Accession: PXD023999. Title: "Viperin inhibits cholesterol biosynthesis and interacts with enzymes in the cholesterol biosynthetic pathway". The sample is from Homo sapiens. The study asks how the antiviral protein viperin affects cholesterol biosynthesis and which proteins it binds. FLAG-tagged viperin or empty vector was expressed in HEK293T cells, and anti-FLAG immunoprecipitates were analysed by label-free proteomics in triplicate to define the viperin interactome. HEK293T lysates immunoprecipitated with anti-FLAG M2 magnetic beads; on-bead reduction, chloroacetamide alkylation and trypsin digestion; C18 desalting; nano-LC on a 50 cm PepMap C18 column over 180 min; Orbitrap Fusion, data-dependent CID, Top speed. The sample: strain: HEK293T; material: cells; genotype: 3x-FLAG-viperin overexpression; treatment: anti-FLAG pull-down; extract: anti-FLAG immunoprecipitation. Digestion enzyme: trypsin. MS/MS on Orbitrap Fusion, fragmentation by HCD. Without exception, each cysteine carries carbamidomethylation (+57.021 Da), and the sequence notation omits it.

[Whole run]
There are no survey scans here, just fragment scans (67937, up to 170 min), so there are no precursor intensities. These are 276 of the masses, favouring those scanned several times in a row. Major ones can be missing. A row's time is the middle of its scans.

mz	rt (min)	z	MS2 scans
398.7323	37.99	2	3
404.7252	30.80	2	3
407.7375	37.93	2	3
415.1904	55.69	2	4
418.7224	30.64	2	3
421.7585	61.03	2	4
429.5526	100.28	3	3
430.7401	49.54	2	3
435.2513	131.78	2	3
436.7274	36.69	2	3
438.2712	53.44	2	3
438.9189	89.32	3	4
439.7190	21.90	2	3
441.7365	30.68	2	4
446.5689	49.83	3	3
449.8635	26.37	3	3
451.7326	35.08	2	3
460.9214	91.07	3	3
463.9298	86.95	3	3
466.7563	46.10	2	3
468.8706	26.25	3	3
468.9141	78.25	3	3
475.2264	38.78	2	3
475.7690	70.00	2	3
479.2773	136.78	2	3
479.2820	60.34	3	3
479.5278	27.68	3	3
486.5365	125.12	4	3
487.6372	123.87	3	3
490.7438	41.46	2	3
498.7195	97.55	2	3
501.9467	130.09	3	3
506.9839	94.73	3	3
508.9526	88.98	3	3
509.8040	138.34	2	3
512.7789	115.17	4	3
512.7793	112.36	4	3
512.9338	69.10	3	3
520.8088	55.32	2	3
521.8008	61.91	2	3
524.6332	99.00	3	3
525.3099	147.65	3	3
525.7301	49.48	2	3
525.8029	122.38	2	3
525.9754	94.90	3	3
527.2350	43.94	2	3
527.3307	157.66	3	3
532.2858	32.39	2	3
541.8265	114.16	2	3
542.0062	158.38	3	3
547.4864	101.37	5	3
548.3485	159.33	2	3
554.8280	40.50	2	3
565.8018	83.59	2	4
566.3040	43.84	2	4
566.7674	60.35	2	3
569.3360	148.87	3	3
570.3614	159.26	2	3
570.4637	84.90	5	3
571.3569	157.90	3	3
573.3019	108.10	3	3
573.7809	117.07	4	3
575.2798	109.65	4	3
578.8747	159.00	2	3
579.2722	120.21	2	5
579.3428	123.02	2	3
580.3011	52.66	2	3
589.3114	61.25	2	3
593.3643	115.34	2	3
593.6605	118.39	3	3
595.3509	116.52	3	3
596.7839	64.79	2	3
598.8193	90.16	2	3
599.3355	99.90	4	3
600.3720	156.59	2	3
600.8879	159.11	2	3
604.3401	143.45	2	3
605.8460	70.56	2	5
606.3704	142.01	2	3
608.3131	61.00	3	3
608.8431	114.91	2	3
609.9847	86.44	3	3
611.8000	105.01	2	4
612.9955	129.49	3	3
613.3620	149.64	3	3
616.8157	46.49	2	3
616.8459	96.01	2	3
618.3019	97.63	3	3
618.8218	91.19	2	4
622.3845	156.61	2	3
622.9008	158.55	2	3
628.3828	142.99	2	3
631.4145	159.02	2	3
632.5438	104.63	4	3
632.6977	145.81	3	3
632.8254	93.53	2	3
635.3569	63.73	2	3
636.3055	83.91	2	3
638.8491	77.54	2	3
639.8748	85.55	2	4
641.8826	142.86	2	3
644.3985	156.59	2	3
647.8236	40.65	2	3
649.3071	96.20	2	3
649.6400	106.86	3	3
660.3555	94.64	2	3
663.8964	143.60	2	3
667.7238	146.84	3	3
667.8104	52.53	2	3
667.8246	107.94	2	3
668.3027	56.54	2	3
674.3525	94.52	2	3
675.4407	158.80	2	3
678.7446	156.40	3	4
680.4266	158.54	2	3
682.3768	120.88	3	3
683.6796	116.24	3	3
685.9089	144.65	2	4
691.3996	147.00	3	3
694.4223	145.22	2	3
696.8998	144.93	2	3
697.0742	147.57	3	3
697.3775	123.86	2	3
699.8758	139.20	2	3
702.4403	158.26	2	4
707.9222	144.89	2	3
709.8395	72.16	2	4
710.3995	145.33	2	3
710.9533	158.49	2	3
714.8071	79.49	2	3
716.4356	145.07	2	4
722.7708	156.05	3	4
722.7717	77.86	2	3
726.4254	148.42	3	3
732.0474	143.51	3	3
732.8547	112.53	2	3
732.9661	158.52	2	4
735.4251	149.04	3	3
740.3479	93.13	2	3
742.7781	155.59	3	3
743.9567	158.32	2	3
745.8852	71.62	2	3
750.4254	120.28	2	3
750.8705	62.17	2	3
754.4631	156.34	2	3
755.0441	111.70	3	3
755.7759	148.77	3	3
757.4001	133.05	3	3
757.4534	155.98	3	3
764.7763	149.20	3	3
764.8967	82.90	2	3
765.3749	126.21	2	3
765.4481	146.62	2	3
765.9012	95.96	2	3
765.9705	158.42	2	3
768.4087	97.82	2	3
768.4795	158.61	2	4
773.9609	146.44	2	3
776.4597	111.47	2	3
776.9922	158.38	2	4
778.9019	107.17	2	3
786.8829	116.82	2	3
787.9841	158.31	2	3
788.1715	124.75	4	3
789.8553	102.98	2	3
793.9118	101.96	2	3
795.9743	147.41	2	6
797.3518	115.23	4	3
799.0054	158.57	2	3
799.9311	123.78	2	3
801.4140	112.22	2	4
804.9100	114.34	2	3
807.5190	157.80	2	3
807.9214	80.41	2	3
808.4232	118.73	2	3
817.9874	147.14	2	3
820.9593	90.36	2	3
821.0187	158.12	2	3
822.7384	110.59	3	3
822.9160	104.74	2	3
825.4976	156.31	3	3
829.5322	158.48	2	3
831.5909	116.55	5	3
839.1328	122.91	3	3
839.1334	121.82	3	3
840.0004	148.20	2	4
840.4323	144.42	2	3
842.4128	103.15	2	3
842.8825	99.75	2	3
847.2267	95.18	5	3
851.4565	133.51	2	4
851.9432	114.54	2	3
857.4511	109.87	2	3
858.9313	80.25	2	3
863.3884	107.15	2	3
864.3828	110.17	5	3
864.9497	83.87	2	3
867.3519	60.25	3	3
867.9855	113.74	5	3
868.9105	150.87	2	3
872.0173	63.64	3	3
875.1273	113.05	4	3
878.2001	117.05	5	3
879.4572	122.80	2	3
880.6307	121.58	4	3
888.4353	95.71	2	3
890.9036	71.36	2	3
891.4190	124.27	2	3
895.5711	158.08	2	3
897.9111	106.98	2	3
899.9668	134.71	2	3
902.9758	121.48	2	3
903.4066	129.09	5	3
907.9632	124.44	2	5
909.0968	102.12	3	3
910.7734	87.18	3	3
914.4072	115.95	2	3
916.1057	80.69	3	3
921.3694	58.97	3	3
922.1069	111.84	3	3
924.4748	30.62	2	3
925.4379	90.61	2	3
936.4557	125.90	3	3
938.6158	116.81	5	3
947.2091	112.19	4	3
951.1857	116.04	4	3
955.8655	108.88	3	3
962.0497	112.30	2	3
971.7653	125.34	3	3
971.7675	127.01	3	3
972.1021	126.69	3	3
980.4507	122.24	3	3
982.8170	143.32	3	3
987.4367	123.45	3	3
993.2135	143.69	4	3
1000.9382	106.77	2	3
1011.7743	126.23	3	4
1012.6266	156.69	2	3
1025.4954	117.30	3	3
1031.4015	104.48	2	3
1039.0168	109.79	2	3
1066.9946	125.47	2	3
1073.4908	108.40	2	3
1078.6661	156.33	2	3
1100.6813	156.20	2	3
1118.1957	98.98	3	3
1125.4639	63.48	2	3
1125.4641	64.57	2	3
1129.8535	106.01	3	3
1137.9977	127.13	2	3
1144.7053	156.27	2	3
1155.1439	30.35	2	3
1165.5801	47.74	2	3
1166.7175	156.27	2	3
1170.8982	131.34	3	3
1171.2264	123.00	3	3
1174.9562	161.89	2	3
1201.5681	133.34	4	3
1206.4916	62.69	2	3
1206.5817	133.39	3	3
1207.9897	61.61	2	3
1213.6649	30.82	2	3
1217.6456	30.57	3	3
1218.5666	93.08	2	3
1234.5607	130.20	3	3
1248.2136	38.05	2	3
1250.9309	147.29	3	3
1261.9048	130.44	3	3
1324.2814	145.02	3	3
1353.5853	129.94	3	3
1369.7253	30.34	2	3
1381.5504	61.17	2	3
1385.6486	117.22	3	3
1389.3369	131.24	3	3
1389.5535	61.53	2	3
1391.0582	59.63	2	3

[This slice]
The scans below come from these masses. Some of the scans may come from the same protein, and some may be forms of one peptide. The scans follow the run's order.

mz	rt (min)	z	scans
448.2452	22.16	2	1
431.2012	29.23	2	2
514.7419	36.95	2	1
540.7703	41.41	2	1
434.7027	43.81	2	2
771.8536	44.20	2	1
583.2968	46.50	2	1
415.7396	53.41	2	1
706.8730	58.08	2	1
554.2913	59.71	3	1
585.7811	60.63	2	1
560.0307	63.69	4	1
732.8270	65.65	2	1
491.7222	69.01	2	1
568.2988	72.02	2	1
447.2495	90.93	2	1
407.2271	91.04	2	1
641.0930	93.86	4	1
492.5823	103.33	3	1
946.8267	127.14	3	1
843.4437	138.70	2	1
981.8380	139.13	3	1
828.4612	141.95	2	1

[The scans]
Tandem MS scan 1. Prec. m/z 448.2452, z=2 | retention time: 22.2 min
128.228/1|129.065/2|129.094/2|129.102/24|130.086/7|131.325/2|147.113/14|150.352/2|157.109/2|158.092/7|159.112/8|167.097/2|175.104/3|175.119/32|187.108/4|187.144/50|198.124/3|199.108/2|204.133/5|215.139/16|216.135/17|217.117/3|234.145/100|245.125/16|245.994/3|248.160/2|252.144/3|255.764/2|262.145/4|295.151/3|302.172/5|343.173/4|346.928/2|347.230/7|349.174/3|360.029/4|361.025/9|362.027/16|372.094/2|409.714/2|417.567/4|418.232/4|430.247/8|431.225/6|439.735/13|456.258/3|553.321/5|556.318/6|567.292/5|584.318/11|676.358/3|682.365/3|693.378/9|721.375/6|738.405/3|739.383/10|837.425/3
Proposed sequence: RGEIQHR
Certainty: 99%
Next best: n/a
Source protein: DNA replication licensing factor MCM5 (MCM5, P33992)
Peak assignments:
| m/z | ion |
|---|---|
| 175.119 | y1 +R |
| 553.321 | y4 +IQH |
| 682.365 | y5 +E |
| 739.383 | y6 +G |
| 343.173 | b3 +RGE |
| 456.258 | b4 +I |
| 584.318 | b5 +Q |
| 721.375 | b6 +H |
| 157.109 | y1-H2O |
| 158.092 | y1-NH3 |
| 295.151 | y2-NH3 |
| 567.292 | b5-NH3 |
| 556.318 | a5 |
| 693.378 | a6 |
| 439.735 | precursor-NH3++ |

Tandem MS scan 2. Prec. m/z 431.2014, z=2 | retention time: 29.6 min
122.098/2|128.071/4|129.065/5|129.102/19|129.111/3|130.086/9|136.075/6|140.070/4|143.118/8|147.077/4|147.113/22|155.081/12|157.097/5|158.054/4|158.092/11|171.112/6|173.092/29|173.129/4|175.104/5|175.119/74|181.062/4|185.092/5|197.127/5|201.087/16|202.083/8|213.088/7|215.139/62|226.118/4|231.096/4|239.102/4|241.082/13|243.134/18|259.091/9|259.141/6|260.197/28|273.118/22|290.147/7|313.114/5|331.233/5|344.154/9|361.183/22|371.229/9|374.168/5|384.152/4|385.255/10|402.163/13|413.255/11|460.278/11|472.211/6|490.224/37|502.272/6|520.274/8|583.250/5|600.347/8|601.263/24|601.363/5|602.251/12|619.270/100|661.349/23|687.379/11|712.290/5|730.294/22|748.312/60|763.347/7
Proposed sequence: LEEEADR
Certainty: 99%
Next best: n/a
Source protein: Cullin-4B (CUL4B, Q13620)
Peak assignments:
| m/z | ion |
|---|---|
| 175.119 | y1 +R |
| 290.147 | y2 +D |
| 361.183 | y3 +A |
| 490.224 | y4 +E |
| 619.270 | y5 +E |
| 748.312 | y6 +E |
| 243.134 | b2 +LE |
| 158.092 | y1-NH3 |
| 273.118 | y2-NH3 |
| 344.154 | y3-NH3 |
| 472.211 | y4-H2O |
| 601.263 | y5-H2O |
| 730.294 | y6-H2O |
| 215.139 | a2 |
| 173.092 | internal EA-CO |
| 201.087 | internal EA |
| 231.096 | internal EE-CO |
| 241.082 | internal EE-H2O |
| 259.091 | internal EE |

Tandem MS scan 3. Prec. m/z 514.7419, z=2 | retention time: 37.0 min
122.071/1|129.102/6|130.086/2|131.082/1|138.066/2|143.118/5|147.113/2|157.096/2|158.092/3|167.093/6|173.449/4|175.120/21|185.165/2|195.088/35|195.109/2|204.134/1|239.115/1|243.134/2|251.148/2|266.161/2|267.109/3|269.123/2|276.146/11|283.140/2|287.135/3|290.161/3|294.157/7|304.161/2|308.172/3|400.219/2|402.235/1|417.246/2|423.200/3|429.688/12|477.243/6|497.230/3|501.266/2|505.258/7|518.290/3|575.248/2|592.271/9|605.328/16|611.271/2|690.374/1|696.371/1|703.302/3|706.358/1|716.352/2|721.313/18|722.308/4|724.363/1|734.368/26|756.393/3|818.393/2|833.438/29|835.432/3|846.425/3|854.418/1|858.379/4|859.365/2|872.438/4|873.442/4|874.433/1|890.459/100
Proposed sequence: none found
Seems to contain ions of: HGVESTLER [z=2] - y1 175.120, b2 195.088, b3 294.157, y2 304.161, y3 417.246, b4 423.200, y4 518.290, y5 605.328, b7 724.363, y6 734.368, y7 833.438, y8 890.459

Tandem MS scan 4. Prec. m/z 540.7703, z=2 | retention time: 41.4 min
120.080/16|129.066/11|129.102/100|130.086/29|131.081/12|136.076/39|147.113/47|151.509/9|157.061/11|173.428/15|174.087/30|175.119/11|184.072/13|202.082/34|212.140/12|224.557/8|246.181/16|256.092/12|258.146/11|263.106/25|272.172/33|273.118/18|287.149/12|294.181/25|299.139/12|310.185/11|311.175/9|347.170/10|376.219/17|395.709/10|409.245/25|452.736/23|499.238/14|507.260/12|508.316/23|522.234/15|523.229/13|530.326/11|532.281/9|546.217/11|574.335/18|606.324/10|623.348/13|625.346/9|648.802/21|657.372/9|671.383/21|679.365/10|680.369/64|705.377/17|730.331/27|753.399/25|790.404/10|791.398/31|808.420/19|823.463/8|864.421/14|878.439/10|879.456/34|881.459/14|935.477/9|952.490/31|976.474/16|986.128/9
Proposed sequence: NSAQGN[Deamidated]VYVK
Certainty: 98%
Next best: n/a
Source protein: RNA-binding protein 39 (RBM39, Q14498)
Peak assignments:
| m/z | ion |
|---|---|
| 147.113 | y1 +K |
| 246.181 | y2 +V |
| 409.245 | y3 +Y |
| 508.316 | y4 +V |
| 623.348 | y5 +N[Deamidated] |
| 680.369 | y6 +G |
| 808.420 | y7 +Q |
| 879.456 | y8 +A |
| 202.082 | b2 +NS |
| 273.118 | b3 +A |
| 129.102 | y1-H2O |
| 130.086 | y1-NH3 |
| 791.398 | y7-NH3 |
| 184.072 | b2-H2O |
| 256.092 | b3-NH3 |
| 174.087 | a2 |
| 136.076 | imm Y |

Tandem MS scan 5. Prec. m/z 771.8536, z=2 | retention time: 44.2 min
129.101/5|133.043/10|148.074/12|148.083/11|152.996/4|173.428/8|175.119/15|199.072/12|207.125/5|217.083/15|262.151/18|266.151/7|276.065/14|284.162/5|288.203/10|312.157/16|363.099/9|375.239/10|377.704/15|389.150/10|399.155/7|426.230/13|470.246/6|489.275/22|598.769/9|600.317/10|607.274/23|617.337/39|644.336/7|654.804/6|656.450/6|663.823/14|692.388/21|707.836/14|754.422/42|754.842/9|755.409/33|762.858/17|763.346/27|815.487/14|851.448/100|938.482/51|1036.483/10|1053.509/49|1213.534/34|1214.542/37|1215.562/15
Proposed sequence: ESLCDSPHQNLSR
Certainty: 99%
Next best: n/a
Source protein: U2 snRNP-associated SURP motif-containing protein (U2SURP, O15042)
Peak assignments:
| m/z | ion |
|---|---|
| 175.119 | y1 +R |
| 262.151 | y2 +S |
| 375.239 | y3 +L |
| 489.275 | y4 +N |
| 617.337 | y5 +Q |
| 377.704 | y6++ +H |
| 851.448 | y7 +P |
| 426.230 | y7++ |
| 938.482 | y8 +S |
| 1053.509 | y9 +D |
| 1213.534 | y10 +C |
| 607.274 | y10++ |
| 663.823 | y11++ +L |
| 217.083 | b2 +ES |
| 600.317 | y5-NH3 |
| 1036.483 | y9-NH3 |
| 598.769 | y10-NH3++ |
| 654.804 | y11-H2O++ |
| 199.072 | b2-H2O |
| 312.157 | b3-H2O |
| 762.858 | precursor-H2O++ |
| 763.346 | precursor-NH3++ |
| 276.065 | internal CD |
| 363.099 | internal CDS |
| 389.150 | internal LCD |
| 133.043 | imm C(cam) |
| 1214.542 | y10 iso1 |

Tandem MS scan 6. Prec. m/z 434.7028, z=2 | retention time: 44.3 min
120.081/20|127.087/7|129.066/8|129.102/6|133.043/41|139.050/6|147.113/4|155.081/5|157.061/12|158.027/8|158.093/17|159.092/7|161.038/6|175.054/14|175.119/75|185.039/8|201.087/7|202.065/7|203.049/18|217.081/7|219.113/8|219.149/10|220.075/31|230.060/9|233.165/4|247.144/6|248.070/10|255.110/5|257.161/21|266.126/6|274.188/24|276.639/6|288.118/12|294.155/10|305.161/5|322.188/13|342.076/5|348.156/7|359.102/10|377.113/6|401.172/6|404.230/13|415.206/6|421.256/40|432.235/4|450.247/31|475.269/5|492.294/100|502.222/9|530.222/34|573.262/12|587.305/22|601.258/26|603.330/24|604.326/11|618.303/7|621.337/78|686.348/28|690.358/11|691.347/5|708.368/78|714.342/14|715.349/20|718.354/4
Proposed sequence: CSEAFVR
Certainty: 99%
Next best: n/a
Source protein: Carnitine O-palmitoyltransferase 2, mitochondrial (CPT2, P23786)
Peak assignments:
| m/z | ion |
|---|---|
| 175.119 | y1 +R |
| 274.188 | y2 +V |
| 421.256 | y3 +F |
| 492.294 | y4 +A |
| 621.337 | y5 +E |
| 708.368 | y6 +S |
| 248.070 | b2 +CS |
| 377.113 | b3 +E |
| 158.093 | y1-NH3 |
| 257.161 | y2-NH3 |
| 404.230 | y3-NH3 |
| 475.269 | y4-NH3 |
| 603.330 | y5-H2O |
| 690.358 | y6-H2O |
| 691.347 | y6-NH3 |
| 230.060 | b2-H2O |
| 359.102 | b3-H2O |
| 133.043 | a1 |
| 220.075 | a2 |
| 201.087 | internal EA |
| 217.081 | internal SE |
| 219.113 | internal AF |
| 219.149 | internal FV-CO |
| 247.144 | internal FV |
| 288.118 | internal SEA |
| 348.156 | internal EAF |
| 120.081 | imm F |

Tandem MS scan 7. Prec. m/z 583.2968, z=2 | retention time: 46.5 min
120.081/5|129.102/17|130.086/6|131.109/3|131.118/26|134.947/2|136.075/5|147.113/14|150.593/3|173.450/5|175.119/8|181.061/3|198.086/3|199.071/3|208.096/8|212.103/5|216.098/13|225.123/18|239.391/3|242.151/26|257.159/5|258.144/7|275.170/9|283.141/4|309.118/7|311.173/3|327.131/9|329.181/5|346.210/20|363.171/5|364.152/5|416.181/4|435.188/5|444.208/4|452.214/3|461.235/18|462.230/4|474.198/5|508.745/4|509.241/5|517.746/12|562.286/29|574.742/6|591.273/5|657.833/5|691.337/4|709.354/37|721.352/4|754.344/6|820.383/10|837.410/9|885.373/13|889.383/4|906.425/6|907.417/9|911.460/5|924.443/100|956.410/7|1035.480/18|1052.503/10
Proposed sequence: IQSQFTDAQK
Certainty: 99%
Next best: n/a
Source protein: Desmoplakin (DSP, P15924)
Peak assignments:
| m/z | ion |
|---|---|
| 147.113 | y1 +K |
| 275.170 | y2 +Q |
| 346.210 | y3 +A |
| 461.235 | y4 +D |
| 562.286 | y5 +T |
| 709.354 | y6 +F |
| 837.410 | y7 +Q |
| 924.443 | y8 +S |
| 1052.503 | y9 +Q |
| 242.151 | b2 +IQ |
| 329.181 | b3 +S |
| 820.383 | b7 |
| 129.102 | y1-H2O |
| 130.086 | y1-NH3 |
| 257.159 | y2-H2O |
| 258.144 | y2-NH3 |
| 444.208 | y4-NH3 |
| 691.337 | y6-H2O |
| 906.425 | y8-H2O |
| 907.417 | y8-NH3 |
| 1035.480 | y9-NH3 |
| 517.746 | y9-H2O++ |
| 225.123 | b2-NH3 |
| 311.173 | b3-H2O |
| 198.086 | internal QS-H2O |
| 216.098 | internal QS |
| 364.152 | internal FTD |
| 416.181 | internal TDAQ |
| 435.188 | internal FTDA |
| 120.081 | imm F |

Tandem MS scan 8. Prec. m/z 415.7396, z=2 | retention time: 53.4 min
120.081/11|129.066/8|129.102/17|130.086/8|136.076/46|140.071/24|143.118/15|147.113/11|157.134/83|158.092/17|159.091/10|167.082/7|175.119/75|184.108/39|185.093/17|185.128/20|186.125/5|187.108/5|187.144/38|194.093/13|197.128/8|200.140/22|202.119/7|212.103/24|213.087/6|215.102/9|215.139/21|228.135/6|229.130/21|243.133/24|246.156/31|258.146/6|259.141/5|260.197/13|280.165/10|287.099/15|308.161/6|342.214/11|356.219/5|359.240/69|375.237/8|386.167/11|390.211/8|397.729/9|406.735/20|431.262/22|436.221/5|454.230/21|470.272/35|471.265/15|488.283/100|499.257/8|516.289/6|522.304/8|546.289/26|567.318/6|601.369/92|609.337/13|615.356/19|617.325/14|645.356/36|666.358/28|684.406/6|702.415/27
Proposed sequence: QTLELAR
Certainty: 70%
Next best: QTLEIAR - 30%
The I/L forms fit the peaks equally well.
Source protein: Ubiquilin-1 (UBQLN1, Q9UMX0) (or a close relative)
Peak assignments for the first candidate:
| m/z | ion |
|---|---|
| 175.119 | y1 +R |
| 246.156 | y2 +A |
| 359.240 | y3 +L |
| 488.283 | y4 +E |
| 601.369 | y5 +L |
| 702.415 | y6 +T |
| 158.092 | y1-NH3 |
| 229.130 | y2-NH3 |
| 342.214 | y3-NH3 |
| 470.272 | y4-H2O |
| 684.406 | y6-H2O |
| 212.103 | b2-H2O |
| 213.087 | b2-NH3 |
| 454.230 | b4-H2O |
| 567.318 | b5-H2O |
| 202.119 | a2 |
| 406.735 | precursor-H2O++ |
| 157.134 | internal LA-CO |
| 185.128 | internal LA |
| 187.144 | internal TL-CO |
| 197.128 | internal TL-H2O |
| 215.139 | internal TL |
| 243.133 | internal LE |
| 356.219 | internal LEL |

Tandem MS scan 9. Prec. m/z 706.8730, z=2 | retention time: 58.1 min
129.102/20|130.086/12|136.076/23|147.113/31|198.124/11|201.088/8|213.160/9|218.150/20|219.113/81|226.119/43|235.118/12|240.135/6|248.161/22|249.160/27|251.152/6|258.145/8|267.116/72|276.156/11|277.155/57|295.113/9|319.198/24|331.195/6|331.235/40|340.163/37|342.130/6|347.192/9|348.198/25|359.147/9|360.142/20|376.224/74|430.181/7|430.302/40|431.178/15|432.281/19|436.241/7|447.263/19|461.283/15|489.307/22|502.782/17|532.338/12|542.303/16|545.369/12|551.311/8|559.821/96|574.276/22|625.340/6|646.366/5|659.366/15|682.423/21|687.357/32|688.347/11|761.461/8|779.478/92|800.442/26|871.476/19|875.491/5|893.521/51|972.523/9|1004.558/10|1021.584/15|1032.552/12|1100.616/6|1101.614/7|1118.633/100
Proposed sequence: YMPQNPHIIATK
Certainty: 99%
Next best: n/a
Source protein: Histone-binding protein RBBP7 (RBBP7, Q16576)
Peak assignments:
| m/z | ion |
|---|---|
| 147.113 | y1 +K |
| 248.161 | y2 +T |
| 319.198 | y3 +A |
| 432.281 | y4 +I |
| 545.369 | y5 +I |
| 682.423 | y6 +H |
| 779.478 | y7 +P |
| 893.521 | y8 +N |
| 447.263 | y8++ |
| 1021.584 | y9 +Q |
| 1118.633 | y10 +P |
| 559.821 | y10++ |
| 625.340 | y11++ +M |
| 295.113 | b2 +YM |
| 129.102 | y1-H2O |
| 130.086 | y1-NH3 |
| 761.461 | y7-H2O |
| 1004.558 | y9-NH3 |
| 502.782 | y9-NH3++ |
| 1100.616 | y10-H2O |
| 1101.614 | y10-NH3 |
| 551.311 | y10-NH3++ |
| 267.116 | a2 |
| 198.124 | internal PQ-CO |
| 226.119 | internal PQ |
| 235.118 | internal PH |
| 251.152 | internal HI |
| 340.163 | internal PQN |
| 574.276 | internal PQNPH |
| 687.357 | internal PQNPHI |
| 136.076 | imm Y |

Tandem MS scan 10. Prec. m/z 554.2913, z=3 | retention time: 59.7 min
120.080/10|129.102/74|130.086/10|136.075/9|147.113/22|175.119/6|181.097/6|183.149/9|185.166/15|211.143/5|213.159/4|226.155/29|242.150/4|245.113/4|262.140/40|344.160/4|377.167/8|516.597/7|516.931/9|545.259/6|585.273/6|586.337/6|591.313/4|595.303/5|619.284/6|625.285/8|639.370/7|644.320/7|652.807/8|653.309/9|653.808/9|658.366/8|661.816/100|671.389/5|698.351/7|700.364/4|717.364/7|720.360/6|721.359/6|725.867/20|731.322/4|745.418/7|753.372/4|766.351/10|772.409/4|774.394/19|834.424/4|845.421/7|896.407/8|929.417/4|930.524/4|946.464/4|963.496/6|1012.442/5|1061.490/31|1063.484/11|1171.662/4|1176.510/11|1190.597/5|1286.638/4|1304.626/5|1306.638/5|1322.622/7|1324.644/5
Proposed sequence: LPKPSRDELFTDDK
Certainty: 99%
Next best: n/a
Source protein: Carnitine O-palmitoyltransferase 2, mitochondrial (CPT2, P23786)
Peak assignments:
| m/z | ion |
|---|---|
| 147.113 | y1 +K |
| 262.140 | y2 +D |
| 377.167 | y3 +D |
| 625.285 | y5 +FT |
| 1322.622 | y11 |
| 661.816 | y11++ |
| 725.867 | y12++ +K |
| 774.394 | y13++ +P |
| 516.597 | y13+++ |
| 211.143 | b2 +LP |
| 700.364 | b12++ |
| 129.102 | y1-H2O |
| 130.086 | y1-NH3 |
| 245.113 | y2-NH3 |
| 720.360 | y6-H2O |
| 1304.626 | y11-H2O |
| 652.807 | y11-H2O++ |
| 653.309 | y11-NH3++ |
| 183.149 | a2 |
| 226.155 | internal PK |
| 698.351 | internal PSRDEL |
| 120.080 | imm F |
| 516.931 | y13+++ iso1 |
| 653.808 | y11-NH3++ iso1 |

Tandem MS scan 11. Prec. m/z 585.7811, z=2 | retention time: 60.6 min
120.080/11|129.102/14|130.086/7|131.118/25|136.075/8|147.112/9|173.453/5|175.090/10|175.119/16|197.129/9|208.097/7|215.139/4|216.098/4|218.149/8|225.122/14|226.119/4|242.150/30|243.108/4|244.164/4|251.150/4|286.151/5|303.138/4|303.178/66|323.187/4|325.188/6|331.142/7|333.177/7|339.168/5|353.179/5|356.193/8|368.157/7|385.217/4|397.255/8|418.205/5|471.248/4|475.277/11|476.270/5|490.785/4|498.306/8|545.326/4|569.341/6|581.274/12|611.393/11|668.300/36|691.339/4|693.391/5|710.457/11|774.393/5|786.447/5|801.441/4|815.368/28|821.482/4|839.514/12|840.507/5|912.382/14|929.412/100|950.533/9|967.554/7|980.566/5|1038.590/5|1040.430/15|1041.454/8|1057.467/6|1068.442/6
Proposed sequence: LQNFSYDQR
Certainty: 99%
Next best: n/a
Source protein: RNA-binding protein 12 (RBM12, Q9NTZ6)
Peak assignments:
| m/z | ion |
|---|---|
| 175.119 | y1 +R |
| 303.178 | y2 +Q |
| 418.205 | y3 +D |
| 581.274 | y4 +Y |
| 668.300 | y5 +S |
| 815.368 | y6 +F |
| 929.412 | y7 +N |
| 1057.467 | y8 +Q |
| 242.150 | b2 +LQ |
| 356.193 | b3 +N |
| 286.151 | y2-NH3 |
| 912.382 | y7-NH3 |
| 225.122 | b2-NH3 |
| 339.168 | b3-NH3 |
| 243.108 | internal QN |
| 120.080 | imm F |
| 136.075 | imm Y |
Looks chimeric with: MAQEVLTHLK [z=2] - y1 147.112, b3 331.142, y3 397.255, y4 498.306, y6 710.457, y8 967.554, y9 1038.590

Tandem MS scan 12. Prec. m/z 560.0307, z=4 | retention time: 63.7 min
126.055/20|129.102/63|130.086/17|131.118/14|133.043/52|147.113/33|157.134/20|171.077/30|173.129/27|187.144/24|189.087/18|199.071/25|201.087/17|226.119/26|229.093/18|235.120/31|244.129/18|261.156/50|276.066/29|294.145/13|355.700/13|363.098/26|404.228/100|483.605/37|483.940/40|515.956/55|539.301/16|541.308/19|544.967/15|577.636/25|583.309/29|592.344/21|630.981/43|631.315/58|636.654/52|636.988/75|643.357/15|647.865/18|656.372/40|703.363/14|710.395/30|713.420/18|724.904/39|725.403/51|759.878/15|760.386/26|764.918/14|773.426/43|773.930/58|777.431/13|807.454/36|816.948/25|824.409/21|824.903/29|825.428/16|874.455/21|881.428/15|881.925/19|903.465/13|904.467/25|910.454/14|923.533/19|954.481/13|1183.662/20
Compared with scan 5, this peptide measures about 694.40 Da heavier. Shifted by that mass, divided by the ion's charge: scan 5's y6++ to 724.904 (y12++ here), y7++ to 773.426 (y13++ here), y10++ to 954.481 (y16++ here).
Proposed sequence: ESLCDSPHQNLSRPLLENK
Certainty: 99%
Next best: n/a
Source protein: U2 snRNP-associated SURP motif-containing protein (U2SURP, O15042)
Peak assignments:
| m/z | ion |
|---|---|
| 147.113 | y1 +K |
| 261.156 | y2 +N |
| 713.420 | y6 |
| 592.344 | y10++ |
| 656.372 | y11++ +Q |
| 724.904 | y12++ +H |
| 483.605 | y12+++ |
| 773.426 | y13++ +P |
| 515.956 | y13+++ |
| 816.948 | y14++ +S |
| 544.967 | y14+++ |
| 874.455 | y15++ +D |
| 583.309 | y15+++ |
| 954.481 | y16++ +C |
| 636.654 | y16+++ |
| 703.363 | y18+++ +SL |
| 129.102 | y1-H2O |
| 130.086 | y1-NH3 |
| 244.129 | y2-NH3 |
| 647.865 | y11-NH3++ |
| 764.918 | y13-NH3++ |
| 199.071 | b2-H2O |
| 189.087 | a2 |
| 363.098 | internal CDS |
| 133.043 | imm C(cam) |
| 483.940 | y12+++ iso1 |
| 636.988 | y16+++ iso1 |
| 725.403 | y12++ iso1 |
| 773.930 | y13++ iso1 |

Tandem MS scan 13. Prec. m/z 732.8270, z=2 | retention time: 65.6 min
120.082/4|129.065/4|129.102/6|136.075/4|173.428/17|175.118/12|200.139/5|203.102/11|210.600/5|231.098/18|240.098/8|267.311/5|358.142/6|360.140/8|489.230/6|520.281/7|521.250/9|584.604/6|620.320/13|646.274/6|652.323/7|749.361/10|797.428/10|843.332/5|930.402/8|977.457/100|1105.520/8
Proposed sequence: TEEQPMEVSVCR
Certainty: 99%
Next best: n/a
Source protein: Condensin-2 complex subunit H2 (NCAPH2, Q6IBW4)
Peak assignments:
| m/z | ion |
|---|---|
| 175.118 | y1 +R |
| 521.250 | y4 +SVC |
| 620.320 | y5 +V |
| 749.361 | y6 +E |
| 977.457 | y8 +PM |
| 489.230 | y8++ |
| 1105.520 | y9 +Q |
| 231.098 | b2 +TE |
| 360.140 | b3 +E |
| 203.102 | a2 |
| 358.142 | internal PME |

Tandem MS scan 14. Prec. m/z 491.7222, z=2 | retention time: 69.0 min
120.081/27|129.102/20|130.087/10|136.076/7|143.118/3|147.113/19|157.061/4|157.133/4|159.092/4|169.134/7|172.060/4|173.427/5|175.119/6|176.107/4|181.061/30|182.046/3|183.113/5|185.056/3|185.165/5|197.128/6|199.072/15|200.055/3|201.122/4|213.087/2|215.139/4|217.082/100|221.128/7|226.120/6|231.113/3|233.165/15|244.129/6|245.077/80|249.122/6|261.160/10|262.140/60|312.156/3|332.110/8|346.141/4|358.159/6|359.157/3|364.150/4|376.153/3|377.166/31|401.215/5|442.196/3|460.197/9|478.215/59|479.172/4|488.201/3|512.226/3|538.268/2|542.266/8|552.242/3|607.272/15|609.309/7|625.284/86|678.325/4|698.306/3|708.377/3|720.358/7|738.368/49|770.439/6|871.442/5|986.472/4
Relative to scan 10, the neutral mass is about 678.42 Da lighter. The peaks in common include scan 10's y1, y2, y3 and y5.
Proposed sequence: DELFTDDK
Certainty: 99%
Next best: n/a
Source protein: Carnitine O-palmitoyltransferase 2, mitochondrial (CPT2, P23786)
Peak assignments:
| m/z | ion |
|---|---|
| 147.113 | y1 +K |
| 262.140 | y2 +D |
| 377.166 | y3 +D |
| 478.215 | y4 +T |
| 625.284 | y5 +F |
| 738.368 | y6 +L |
| 245.077 | b2 +DE |
| 358.159 | b3 +L |
| 129.102 | y1-H2O |
| 130.087 | y1-NH3 |
| 244.129 | y2-H2O |
| 359.157 | y3-H2O |
| 607.272 | y5-H2O |
| 720.358 | y6-H2O |
| 217.082 | a2 |
| 221.128 | internal FT-CO |
| 231.113 | internal FT-H2O |
| 233.165 | internal LF-CO |
| 249.122 | internal FT |
| 261.160 | internal LF |
| 332.110 | internal TDD |
| 346.141 | internal FTD-H2O |
| 364.150 | internal FTD |
| 120.081 | imm F |

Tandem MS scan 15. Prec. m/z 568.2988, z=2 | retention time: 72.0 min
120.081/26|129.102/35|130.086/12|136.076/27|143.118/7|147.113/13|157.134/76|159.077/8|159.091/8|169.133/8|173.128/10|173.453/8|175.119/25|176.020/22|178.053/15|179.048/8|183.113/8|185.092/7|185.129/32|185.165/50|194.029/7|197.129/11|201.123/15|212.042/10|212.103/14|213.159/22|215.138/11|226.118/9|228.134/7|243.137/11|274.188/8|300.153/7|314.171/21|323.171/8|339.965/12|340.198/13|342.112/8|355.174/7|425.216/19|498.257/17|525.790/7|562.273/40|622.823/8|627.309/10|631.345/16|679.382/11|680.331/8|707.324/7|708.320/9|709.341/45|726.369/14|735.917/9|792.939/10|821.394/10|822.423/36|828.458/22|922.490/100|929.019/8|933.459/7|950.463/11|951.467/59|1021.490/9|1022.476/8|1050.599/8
Proposed sequence: AIELFHSYR
Certainty: 99%
Next best: n/a
Source protein: Tyrosine-protein phosphatase non-receptor type 9 (PTPN9, P43378)
Peak assignments:
| m/z | ion |
|---|---|
| 175.119 | y1 +R |
| 425.216 | y3 +SY |
| 562.273 | y4 +H |
| 709.341 | y5 +F |
| 355.174 | y5++ |
| 822.423 | y6 +L |
| 951.467 | y7 +E |
| 185.129 | b2 +AI |
| 314.171 | b3 +E |
| 933.459 | y7-H2O |
| 157.134 | a2 |
| 120.081 | imm F |
| 136.076 | imm Y |

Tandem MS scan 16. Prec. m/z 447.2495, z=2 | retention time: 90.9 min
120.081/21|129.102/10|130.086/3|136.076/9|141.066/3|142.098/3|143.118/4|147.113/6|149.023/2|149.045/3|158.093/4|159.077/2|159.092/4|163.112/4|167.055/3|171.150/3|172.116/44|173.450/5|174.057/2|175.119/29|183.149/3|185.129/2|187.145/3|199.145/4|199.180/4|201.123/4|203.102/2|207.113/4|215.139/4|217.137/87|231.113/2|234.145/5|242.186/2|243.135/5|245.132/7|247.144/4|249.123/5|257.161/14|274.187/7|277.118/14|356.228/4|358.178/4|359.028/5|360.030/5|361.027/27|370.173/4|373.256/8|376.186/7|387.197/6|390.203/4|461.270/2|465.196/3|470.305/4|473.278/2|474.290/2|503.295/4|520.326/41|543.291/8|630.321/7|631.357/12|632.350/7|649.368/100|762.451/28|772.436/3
Proposed sequence: MIEFVVR
Certainty: 99%
Next best: n/a
Source protein: U2 snRNP-associated SURP motif-containing protein (U2SURP, O15042)
Peak assignments:
| m/z | ion |
|---|---|
| 175.119 | y1 +R |
| 274.187 | y2 +V |
| 373.256 | y3 +V |
| 520.326 | y4 +F |
| 649.368 | y5 +E |
| 762.451 | y6 +I |
| 245.132 | b2 +MI |
| 158.093 | y1-NH3 |
| 257.161 | y2-NH3 |
| 356.228 | y3-NH3 |
| 503.295 | y4-NH3 |
| 631.357 | y5-H2O |
| 217.137 | a2 |
| 171.150 | internal VV-CO |
| 199.145 | internal VV |
| 215.139 | internal IE-CO |
| 243.135 | internal IE |
| 247.144 | internal FV |
| 249.123 | internal EF-CO |
| 277.118 | internal EF |
| 358.178 | internal EFV-H2O |
| 376.186 | internal EFV |
| 390.203 | internal IEF |
| 120.081 | imm F |

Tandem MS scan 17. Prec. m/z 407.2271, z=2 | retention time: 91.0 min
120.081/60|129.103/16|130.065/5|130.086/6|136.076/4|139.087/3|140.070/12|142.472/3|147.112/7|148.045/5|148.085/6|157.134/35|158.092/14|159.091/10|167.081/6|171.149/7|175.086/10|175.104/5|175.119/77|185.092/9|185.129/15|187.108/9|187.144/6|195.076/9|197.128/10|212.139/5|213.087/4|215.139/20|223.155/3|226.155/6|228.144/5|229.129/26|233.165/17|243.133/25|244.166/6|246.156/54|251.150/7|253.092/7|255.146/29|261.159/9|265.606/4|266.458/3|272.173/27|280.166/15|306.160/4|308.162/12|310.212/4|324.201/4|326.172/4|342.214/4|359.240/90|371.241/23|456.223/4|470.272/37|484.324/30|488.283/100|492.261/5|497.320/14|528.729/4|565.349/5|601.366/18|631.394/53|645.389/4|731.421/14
Proposed sequence: [Gln->pyro-Glu]-QTLELAR
Certainty: 70%
Next best: [Gln->pyro-Glu]-QTLEIAR - 30%
The I/L forms fit the peaks equally well.
Source protein: Ubiquilin-1 (UBQLN1, Q9UMX0) (or a close relative)
Peak assignments for the first candidate:
| m/z | ion |
|---|---|
| 175.119 | y1 +R |
| 246.156 | y2 +A |
| 359.240 | y3 +L |
| 488.283 | y4 +E |
| 601.366 | y5 +L |
| 213.087 | b2 +[Gln->pyro-Glu]-QT |
| 326.172 | b3 +L |
| 158.092 | y1-NH3 |
| 228.144 | y2-H2O |
| 229.129 | y2-NH3 |
| 342.214 | y3-NH3 |
| 470.272 | y4-H2O |
| 195.076 | b2-H2O |
| 308.162 | b3-H2O |
| 185.092 | a2 |
| 157.134 | internal LA-CO |
| 185.129 | internal LA |
| 187.144 | internal TL-CO |
| 197.128 | internal TL-H2O |
| 215.139 | internal TL |
| 243.133 | internal LE |

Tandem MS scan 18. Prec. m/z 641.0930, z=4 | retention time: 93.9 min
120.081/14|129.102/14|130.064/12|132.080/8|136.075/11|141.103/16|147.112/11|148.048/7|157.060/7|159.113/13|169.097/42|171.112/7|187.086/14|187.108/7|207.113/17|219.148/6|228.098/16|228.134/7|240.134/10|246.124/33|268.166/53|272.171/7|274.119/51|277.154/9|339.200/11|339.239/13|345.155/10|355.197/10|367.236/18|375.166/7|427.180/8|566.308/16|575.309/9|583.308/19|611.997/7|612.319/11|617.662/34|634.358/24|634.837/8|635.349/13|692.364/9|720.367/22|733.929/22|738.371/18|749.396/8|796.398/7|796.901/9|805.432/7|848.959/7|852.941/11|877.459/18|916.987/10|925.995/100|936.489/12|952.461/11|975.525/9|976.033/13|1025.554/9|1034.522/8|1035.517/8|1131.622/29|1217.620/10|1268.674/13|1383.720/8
Proposed sequence: SWAPAVVPGSLIDHPSGQKPNYIK
Certainty: 99%
Next best: n/a
Source protein: Protein SEC13 homolog (SEC13, P55735)
Peak assignments:
| m/z | ion |
|---|---|
| 147.112 | y1 +K |
| 634.358 | y5 |
| 1131.622 | y10 |
| 566.308 | y10++ |
| 1268.674 | y11 +H |
| 634.837 | y11++ |
| 1383.720 | y12 +D |
| 692.364 | y12++ |
| 805.432 | y14++ +LI |
| 848.959 | y15++ +S |
| 877.459 | y16++ +G |
| 925.995 | y17++ +P |
| 617.662 | y17+++ |
| 975.525 | y18++ +V |
| 274.119 | b2 +SW |
| 345.155 | b3 +A |
| 612.319 | b6 +PAV |
| 129.102 | y1-H2O |
| 916.987 | y17-H2O++ |
| 246.124 | a2 |
| 141.103 | internal AP-CO |
| 169.097 | internal AP |
| 171.112 | internal AV |
| 240.134 | internal APA |
| 268.166 | internal PAV |
| 277.154 | internal YI |
| 339.200 | internal APAV |
| 355.197 | internal PGSL |
| 367.236 | internal PAVV |
| 375.166 | internal PNY |
| 583.308 | internal PGSLID |
| 136.075 | imm Y |
| 976.033 | y18++ iso1 |

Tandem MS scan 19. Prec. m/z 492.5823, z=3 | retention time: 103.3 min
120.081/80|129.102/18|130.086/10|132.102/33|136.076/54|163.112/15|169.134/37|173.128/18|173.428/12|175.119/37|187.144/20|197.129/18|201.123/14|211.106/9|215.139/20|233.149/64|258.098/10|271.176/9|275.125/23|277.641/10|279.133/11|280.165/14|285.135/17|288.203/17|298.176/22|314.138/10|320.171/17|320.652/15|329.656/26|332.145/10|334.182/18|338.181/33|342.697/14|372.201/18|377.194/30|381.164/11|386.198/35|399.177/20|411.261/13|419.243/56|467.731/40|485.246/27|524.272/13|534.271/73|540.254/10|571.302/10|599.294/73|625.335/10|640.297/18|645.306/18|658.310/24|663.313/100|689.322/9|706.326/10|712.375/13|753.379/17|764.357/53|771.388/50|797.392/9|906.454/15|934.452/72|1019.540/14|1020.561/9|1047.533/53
Proposed sequence: SLHFNITEDMLR
Certainty: 99%
Next best: n/a
Source protein: RNA-binding protein 39 (RBM39, Q14498) (or a close relative)
Peak assignments:
| m/z | ion |
|---|---|
| 175.119 | y1 +R |
| 288.203 | y2 +L |
| 419.243 | y3 +M |
| 534.271 | y4 +D |
| 663.313 | y5 +E |
| 764.357 | y6 +T |
| 201.123 | b2 +SL |
| 338.181 | b3 +H |
| 485.246 | b4 +F |
| 599.294 | b5 +N |
| 712.375 | b6 +I |
| 271.176 | y2-NH3 |
| 645.306 | y5-H2O |
| 320.171 | b3-H2O |
| 173.128 | a2 |
| 399.177 | internal HFN |
| 120.081 | imm F |

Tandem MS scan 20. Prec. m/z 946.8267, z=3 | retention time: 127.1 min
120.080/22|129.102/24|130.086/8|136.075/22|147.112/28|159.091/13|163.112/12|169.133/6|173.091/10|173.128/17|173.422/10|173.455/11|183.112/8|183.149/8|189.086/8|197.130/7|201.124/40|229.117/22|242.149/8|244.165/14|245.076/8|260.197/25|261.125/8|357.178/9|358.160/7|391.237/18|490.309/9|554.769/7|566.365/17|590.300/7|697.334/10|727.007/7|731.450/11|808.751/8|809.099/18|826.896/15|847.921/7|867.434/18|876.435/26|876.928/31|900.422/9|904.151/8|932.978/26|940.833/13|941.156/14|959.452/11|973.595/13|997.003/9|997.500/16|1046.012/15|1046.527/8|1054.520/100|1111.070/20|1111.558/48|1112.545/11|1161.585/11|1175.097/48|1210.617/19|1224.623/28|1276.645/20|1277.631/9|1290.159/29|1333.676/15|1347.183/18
Proposed sequence: EVADEVTRPRPSGEEVLQDIQVMLK
Certainty: 98%
Next best: n/a
Source protein: DNA replication licensing factor MCM5 (MCM5, P33992)
Peak assignments:
| m/z | ion |
|---|---|
| 147.112 | y1 +K |
| 260.197 | y2 +L |
| 391.237 | y3 +M |
| 490.309 | y4 +V |
| 731.450 | y6 +IQ |
| 229.117 | b2 +EV |
| 997.500 | b9 |
| 826.896 | b15++ |
| 876.435 | b16++ +V |
| 932.978 | b17++ +L |
| 997.003 | b18++ +Q |
| 1054.520 | b19++ +D |
| 1111.070 | b20++ +I |
| 1175.097 | b21++ +Q |
| 1224.623 | b22++ +V |
| 1290.159 | b23++ +M |
| 129.102 | y1-H2O |
| 130.086 | y1-NH3 |
| 867.434 | b16-H2O++ |
| 1046.012 | b19-NH3++ |
| 201.124 | a2 |
| 940.833 | precursor-H2O+++ |
| 941.156 | precursor-NH3+++ |
| 242.149 | internal LQ |
| 245.076 | internal DE |
| 357.178 | internal LQD |
| 358.160 | internal EEV |

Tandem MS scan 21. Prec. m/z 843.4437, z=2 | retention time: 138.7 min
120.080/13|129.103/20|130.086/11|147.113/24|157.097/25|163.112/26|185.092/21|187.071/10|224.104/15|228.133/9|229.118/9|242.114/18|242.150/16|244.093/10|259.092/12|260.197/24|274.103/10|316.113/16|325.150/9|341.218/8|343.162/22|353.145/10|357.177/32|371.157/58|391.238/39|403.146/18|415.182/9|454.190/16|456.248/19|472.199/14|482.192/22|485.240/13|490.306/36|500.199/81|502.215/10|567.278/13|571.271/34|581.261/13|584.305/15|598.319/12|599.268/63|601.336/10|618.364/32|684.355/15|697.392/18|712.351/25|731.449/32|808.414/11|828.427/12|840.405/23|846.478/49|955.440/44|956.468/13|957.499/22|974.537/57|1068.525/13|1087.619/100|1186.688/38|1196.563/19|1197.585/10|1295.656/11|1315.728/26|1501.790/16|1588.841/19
Against scan 20, the neutral mass is about 1152.59 Da lighter. Shared peaks include that scan's y1, y2, y3, y4 and y6.
Proposed sequence: PSGEEVLQDIQVMLK
Certainty: 99%
Next best: n/a
Source protein: DNA replication licensing factor MCM5 (MCM5, P33992)
Peak assignments:
| m/z | ion |
|---|---|
| 147.113 | y1 +K |
| 260.197 | y2 +L |
| 391.238 | y3 +M |
| 490.306 | y4 +V |
| 618.364 | y5 +Q |
| 731.449 | y6 +I |
| 846.478 | y7 +D |
| 974.537 | y8 +Q |
| 1087.619 | y9 +L |
| 1186.688 | y10 +V |
| 1315.728 | y11 +E |
| 1501.790 | y13 +GE |
| 1588.841 | y14 +S |
| 185.092 | b2 +PS |
| 242.114 | b3 +G |
| 371.157 | b4 +E |
| 500.199 | b5 +E |
| 599.268 | b6 +V |
| 712.351 | b7 +L |
| 840.405 | b8 +Q |
| 955.440 | b9 +D |
| 1068.525 | b10 +I |
| 1295.656 | b12 +QV |
| 129.103 | y1-H2O |
| 130.086 | y1-NH3 |
| 601.336 | y5-NH3 |
| 957.499 | y8-NH3 |
| 224.104 | b3-H2O |
| 353.145 | b4-H2O |
| 482.192 | b5-H2O |
| 581.261 | b6-H2O |
| 157.097 | a2 |
| 343.162 | a4 |
| 571.271 | a6 |
| 684.355 | a7 |
| 187.071 | internal GE |
| 228.133 | internal QV |
| 229.118 | internal EV |
| 242.150 | internal LQ |
| 244.093 | internal QD |
| 259.092 | internal EE |
| 274.103 | internal SGE |
| 316.113 | internal GEE |
| 341.218 | internal VLQ |
| 357.177 | internal LQD |
| 403.146 | internal SGEE |
| 415.182 | internal GEEV |
| 456.248 | internal VLQD |
| 485.240 | internal QDIQ |

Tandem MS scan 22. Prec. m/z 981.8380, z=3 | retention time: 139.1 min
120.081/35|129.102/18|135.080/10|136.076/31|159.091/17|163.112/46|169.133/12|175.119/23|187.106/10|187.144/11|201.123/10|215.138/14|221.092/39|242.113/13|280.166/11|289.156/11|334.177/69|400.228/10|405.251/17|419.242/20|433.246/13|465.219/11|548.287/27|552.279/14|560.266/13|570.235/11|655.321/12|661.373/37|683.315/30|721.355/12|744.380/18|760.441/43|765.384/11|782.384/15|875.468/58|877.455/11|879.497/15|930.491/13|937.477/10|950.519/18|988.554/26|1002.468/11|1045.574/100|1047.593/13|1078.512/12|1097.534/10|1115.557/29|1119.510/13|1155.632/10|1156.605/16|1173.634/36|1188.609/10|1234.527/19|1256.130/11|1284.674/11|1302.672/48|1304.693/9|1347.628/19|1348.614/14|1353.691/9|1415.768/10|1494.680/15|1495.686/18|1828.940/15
Proposed sequence: YGLVMTEAHLPSQTLEQGLDVLEIMR
Certainty: 99%
Next best: n/a
Source protein: WASH complex subunit 4 (WASHC4, Q2M389)
Peak assignments:
| m/z | ion |
|---|---|
| 175.119 | y1 +R |
| 419.242 | y3 +IM |
| 548.287 | y4 +E |
| 661.373 | y5 +L |
| 760.441 | y6 +V |
| 875.468 | y7 +D |
| 988.554 | y8 +L |
| 1045.574 | y9 +G |
| 1173.634 | y10 +Q |
| 1302.672 | y11 +E |
| 1415.768 | y12 +L |
| 1828.940 | y16 |
| 1256.130 | y22++ |
| 221.092 | b2 +YG |
| 334.177 | b3 +L |
| 433.246 | b4 +V |
| 1002.468 | b9 |
| 1115.557 | b10 +L |
| 1155.632 | y10-H2O |
| 1156.605 | y10-NH3 |
| 1284.674 | y11-H2O |
| 1353.691 | y24-NH3++ |
| 405.251 | a4 |
| 187.144 | internal TL-CO |
| 215.138 | internal TL |
| 136.076 | imm Y |

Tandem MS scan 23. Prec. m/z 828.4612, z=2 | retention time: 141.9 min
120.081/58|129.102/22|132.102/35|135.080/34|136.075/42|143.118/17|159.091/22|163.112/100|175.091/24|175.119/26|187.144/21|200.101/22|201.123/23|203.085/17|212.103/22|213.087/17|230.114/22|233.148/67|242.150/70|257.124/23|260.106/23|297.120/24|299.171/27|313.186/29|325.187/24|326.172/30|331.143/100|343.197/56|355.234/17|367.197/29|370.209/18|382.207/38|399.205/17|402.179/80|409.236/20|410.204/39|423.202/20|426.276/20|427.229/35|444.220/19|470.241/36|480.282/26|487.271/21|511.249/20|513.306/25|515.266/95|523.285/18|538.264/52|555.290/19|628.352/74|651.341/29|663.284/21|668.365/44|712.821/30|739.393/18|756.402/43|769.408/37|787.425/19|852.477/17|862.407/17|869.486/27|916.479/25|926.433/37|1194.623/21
Proposed sequence: AMQALLQIQQGLQTL
Certainty: 99%
Next best: n/a
Source protein: Ubiquilin-1 (UBQLN1, Q9UMX0) (or a close relative)
Peak assignments:
| m/z | ion |
|---|---|
| 132.102 | y1 +L |
| 233.148 | y2 +T |
| 787.425 | y7 |
| 203.085 | b2 +AM |
| 331.143 | b3 +Q |
| 402.179 | b4 +A |
| 515.266 | b5 +L |
| 628.352 | b6 +L |
| 756.402 | b7 +Q |
| 869.486 | b8 +I |
| 343.197 | y3-H2O |
| 513.306 | y5-H2O |
| 769.408 | y7-H2O |
| 739.393 | b7-NH3 |
| 852.477 | b8-NH3 |
| 175.091 | a2 |
| 487.271 | a5 |
| 299.171 | internal QGL |
| 313.186 | internal QAL |
| 355.234 | internal LLQ |
| 370.209 | internal QIQ |
| 427.229 | internal IQQG |

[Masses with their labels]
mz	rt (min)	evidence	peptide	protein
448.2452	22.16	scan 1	RGEIQHR	MCM5
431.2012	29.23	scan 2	LEEEADR	CUL4B
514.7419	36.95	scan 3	unassigned	-
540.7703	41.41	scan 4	NSAQGN[Deamidated]VYVK	RBM39
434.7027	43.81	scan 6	CSEAFVR	CPT2
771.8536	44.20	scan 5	ESLCDSPHQNLSR	U2SURP
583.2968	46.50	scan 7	IQSQFTDAQK	DSP
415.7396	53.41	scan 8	QTLELAR (I or L uncertain)	UBQLN1 (or a close relative)
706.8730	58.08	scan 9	YMPQNPHIIATK	RBBP7
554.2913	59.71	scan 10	LPKPSRDELFTDDK	CPT2
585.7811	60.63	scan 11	LQNFSYDQR	RBM12
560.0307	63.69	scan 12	ESLCDSPHQNLSRPLLENK	U2SURP
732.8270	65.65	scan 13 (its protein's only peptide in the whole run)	TEEQPMEVSVCR	NCAPH2 (rests on one peptide)
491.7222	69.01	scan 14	DELFTDDK	CPT2
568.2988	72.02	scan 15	AIELFHSYR	PTPN9
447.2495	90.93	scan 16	MIEFVVR	U2SURP
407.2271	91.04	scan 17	[Gln->pyro-Glu]-QTLELAR (I or L uncertain)	UBQLN1 (or a close relative)
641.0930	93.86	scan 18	SWAPAVVPGSLIDHPSGQKPNYIK	SEC13
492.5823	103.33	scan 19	SLHFNITEDMLR	RBM39 (or a close relative)
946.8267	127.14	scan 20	EVADEVTRPRPSGEEVLQDIQVMLK	MCM5
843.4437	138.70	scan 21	PSGEEVLQDIQVMLK	MCM5
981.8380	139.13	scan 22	YGLVMTEAHLPSQTLEQGLDVLEIMR	WASHC4
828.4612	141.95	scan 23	AMQALLQIQQGLQTL	UBQLN1 (or a close relative)

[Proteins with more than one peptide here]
- Scans 1, 20 and 21: 3 peptides of DNA replication licensing factor MCM5 (MCM5, P33992). These scans cover residues 105-129 and 718-724 of its 734 residues.
- Scans 4 and 19: 2 peptides of RNA-binding protein 39 (RBM39, Q14498). These scans cover residues 256-267 and 468-477 of its 530 residues. 1 of the peptides could also come from a close relative.
- Scans 5, 12 and 16: 3 peptides of U2 snRNP-associated SURP motif-containing protein (U2SURP, O15042). These scans cover residues 62-80 and 434-440 of its 1029 residues.
- Scans 6, 10 and 14: 3 peptides of Carnitine O-palmitoyltransferase 2, mitochondrial (CPT2, P23786). These scans cover residues 226-239 and 512-518 of its 658 residues.
- Scans 8, 17 and 23: 2 peptides of Ubiquilin-1 (UBQLN1, Q9UMX0). These scans cover residues 237-243 and 459-473 of its 589 residues. Each could also come from a close relative.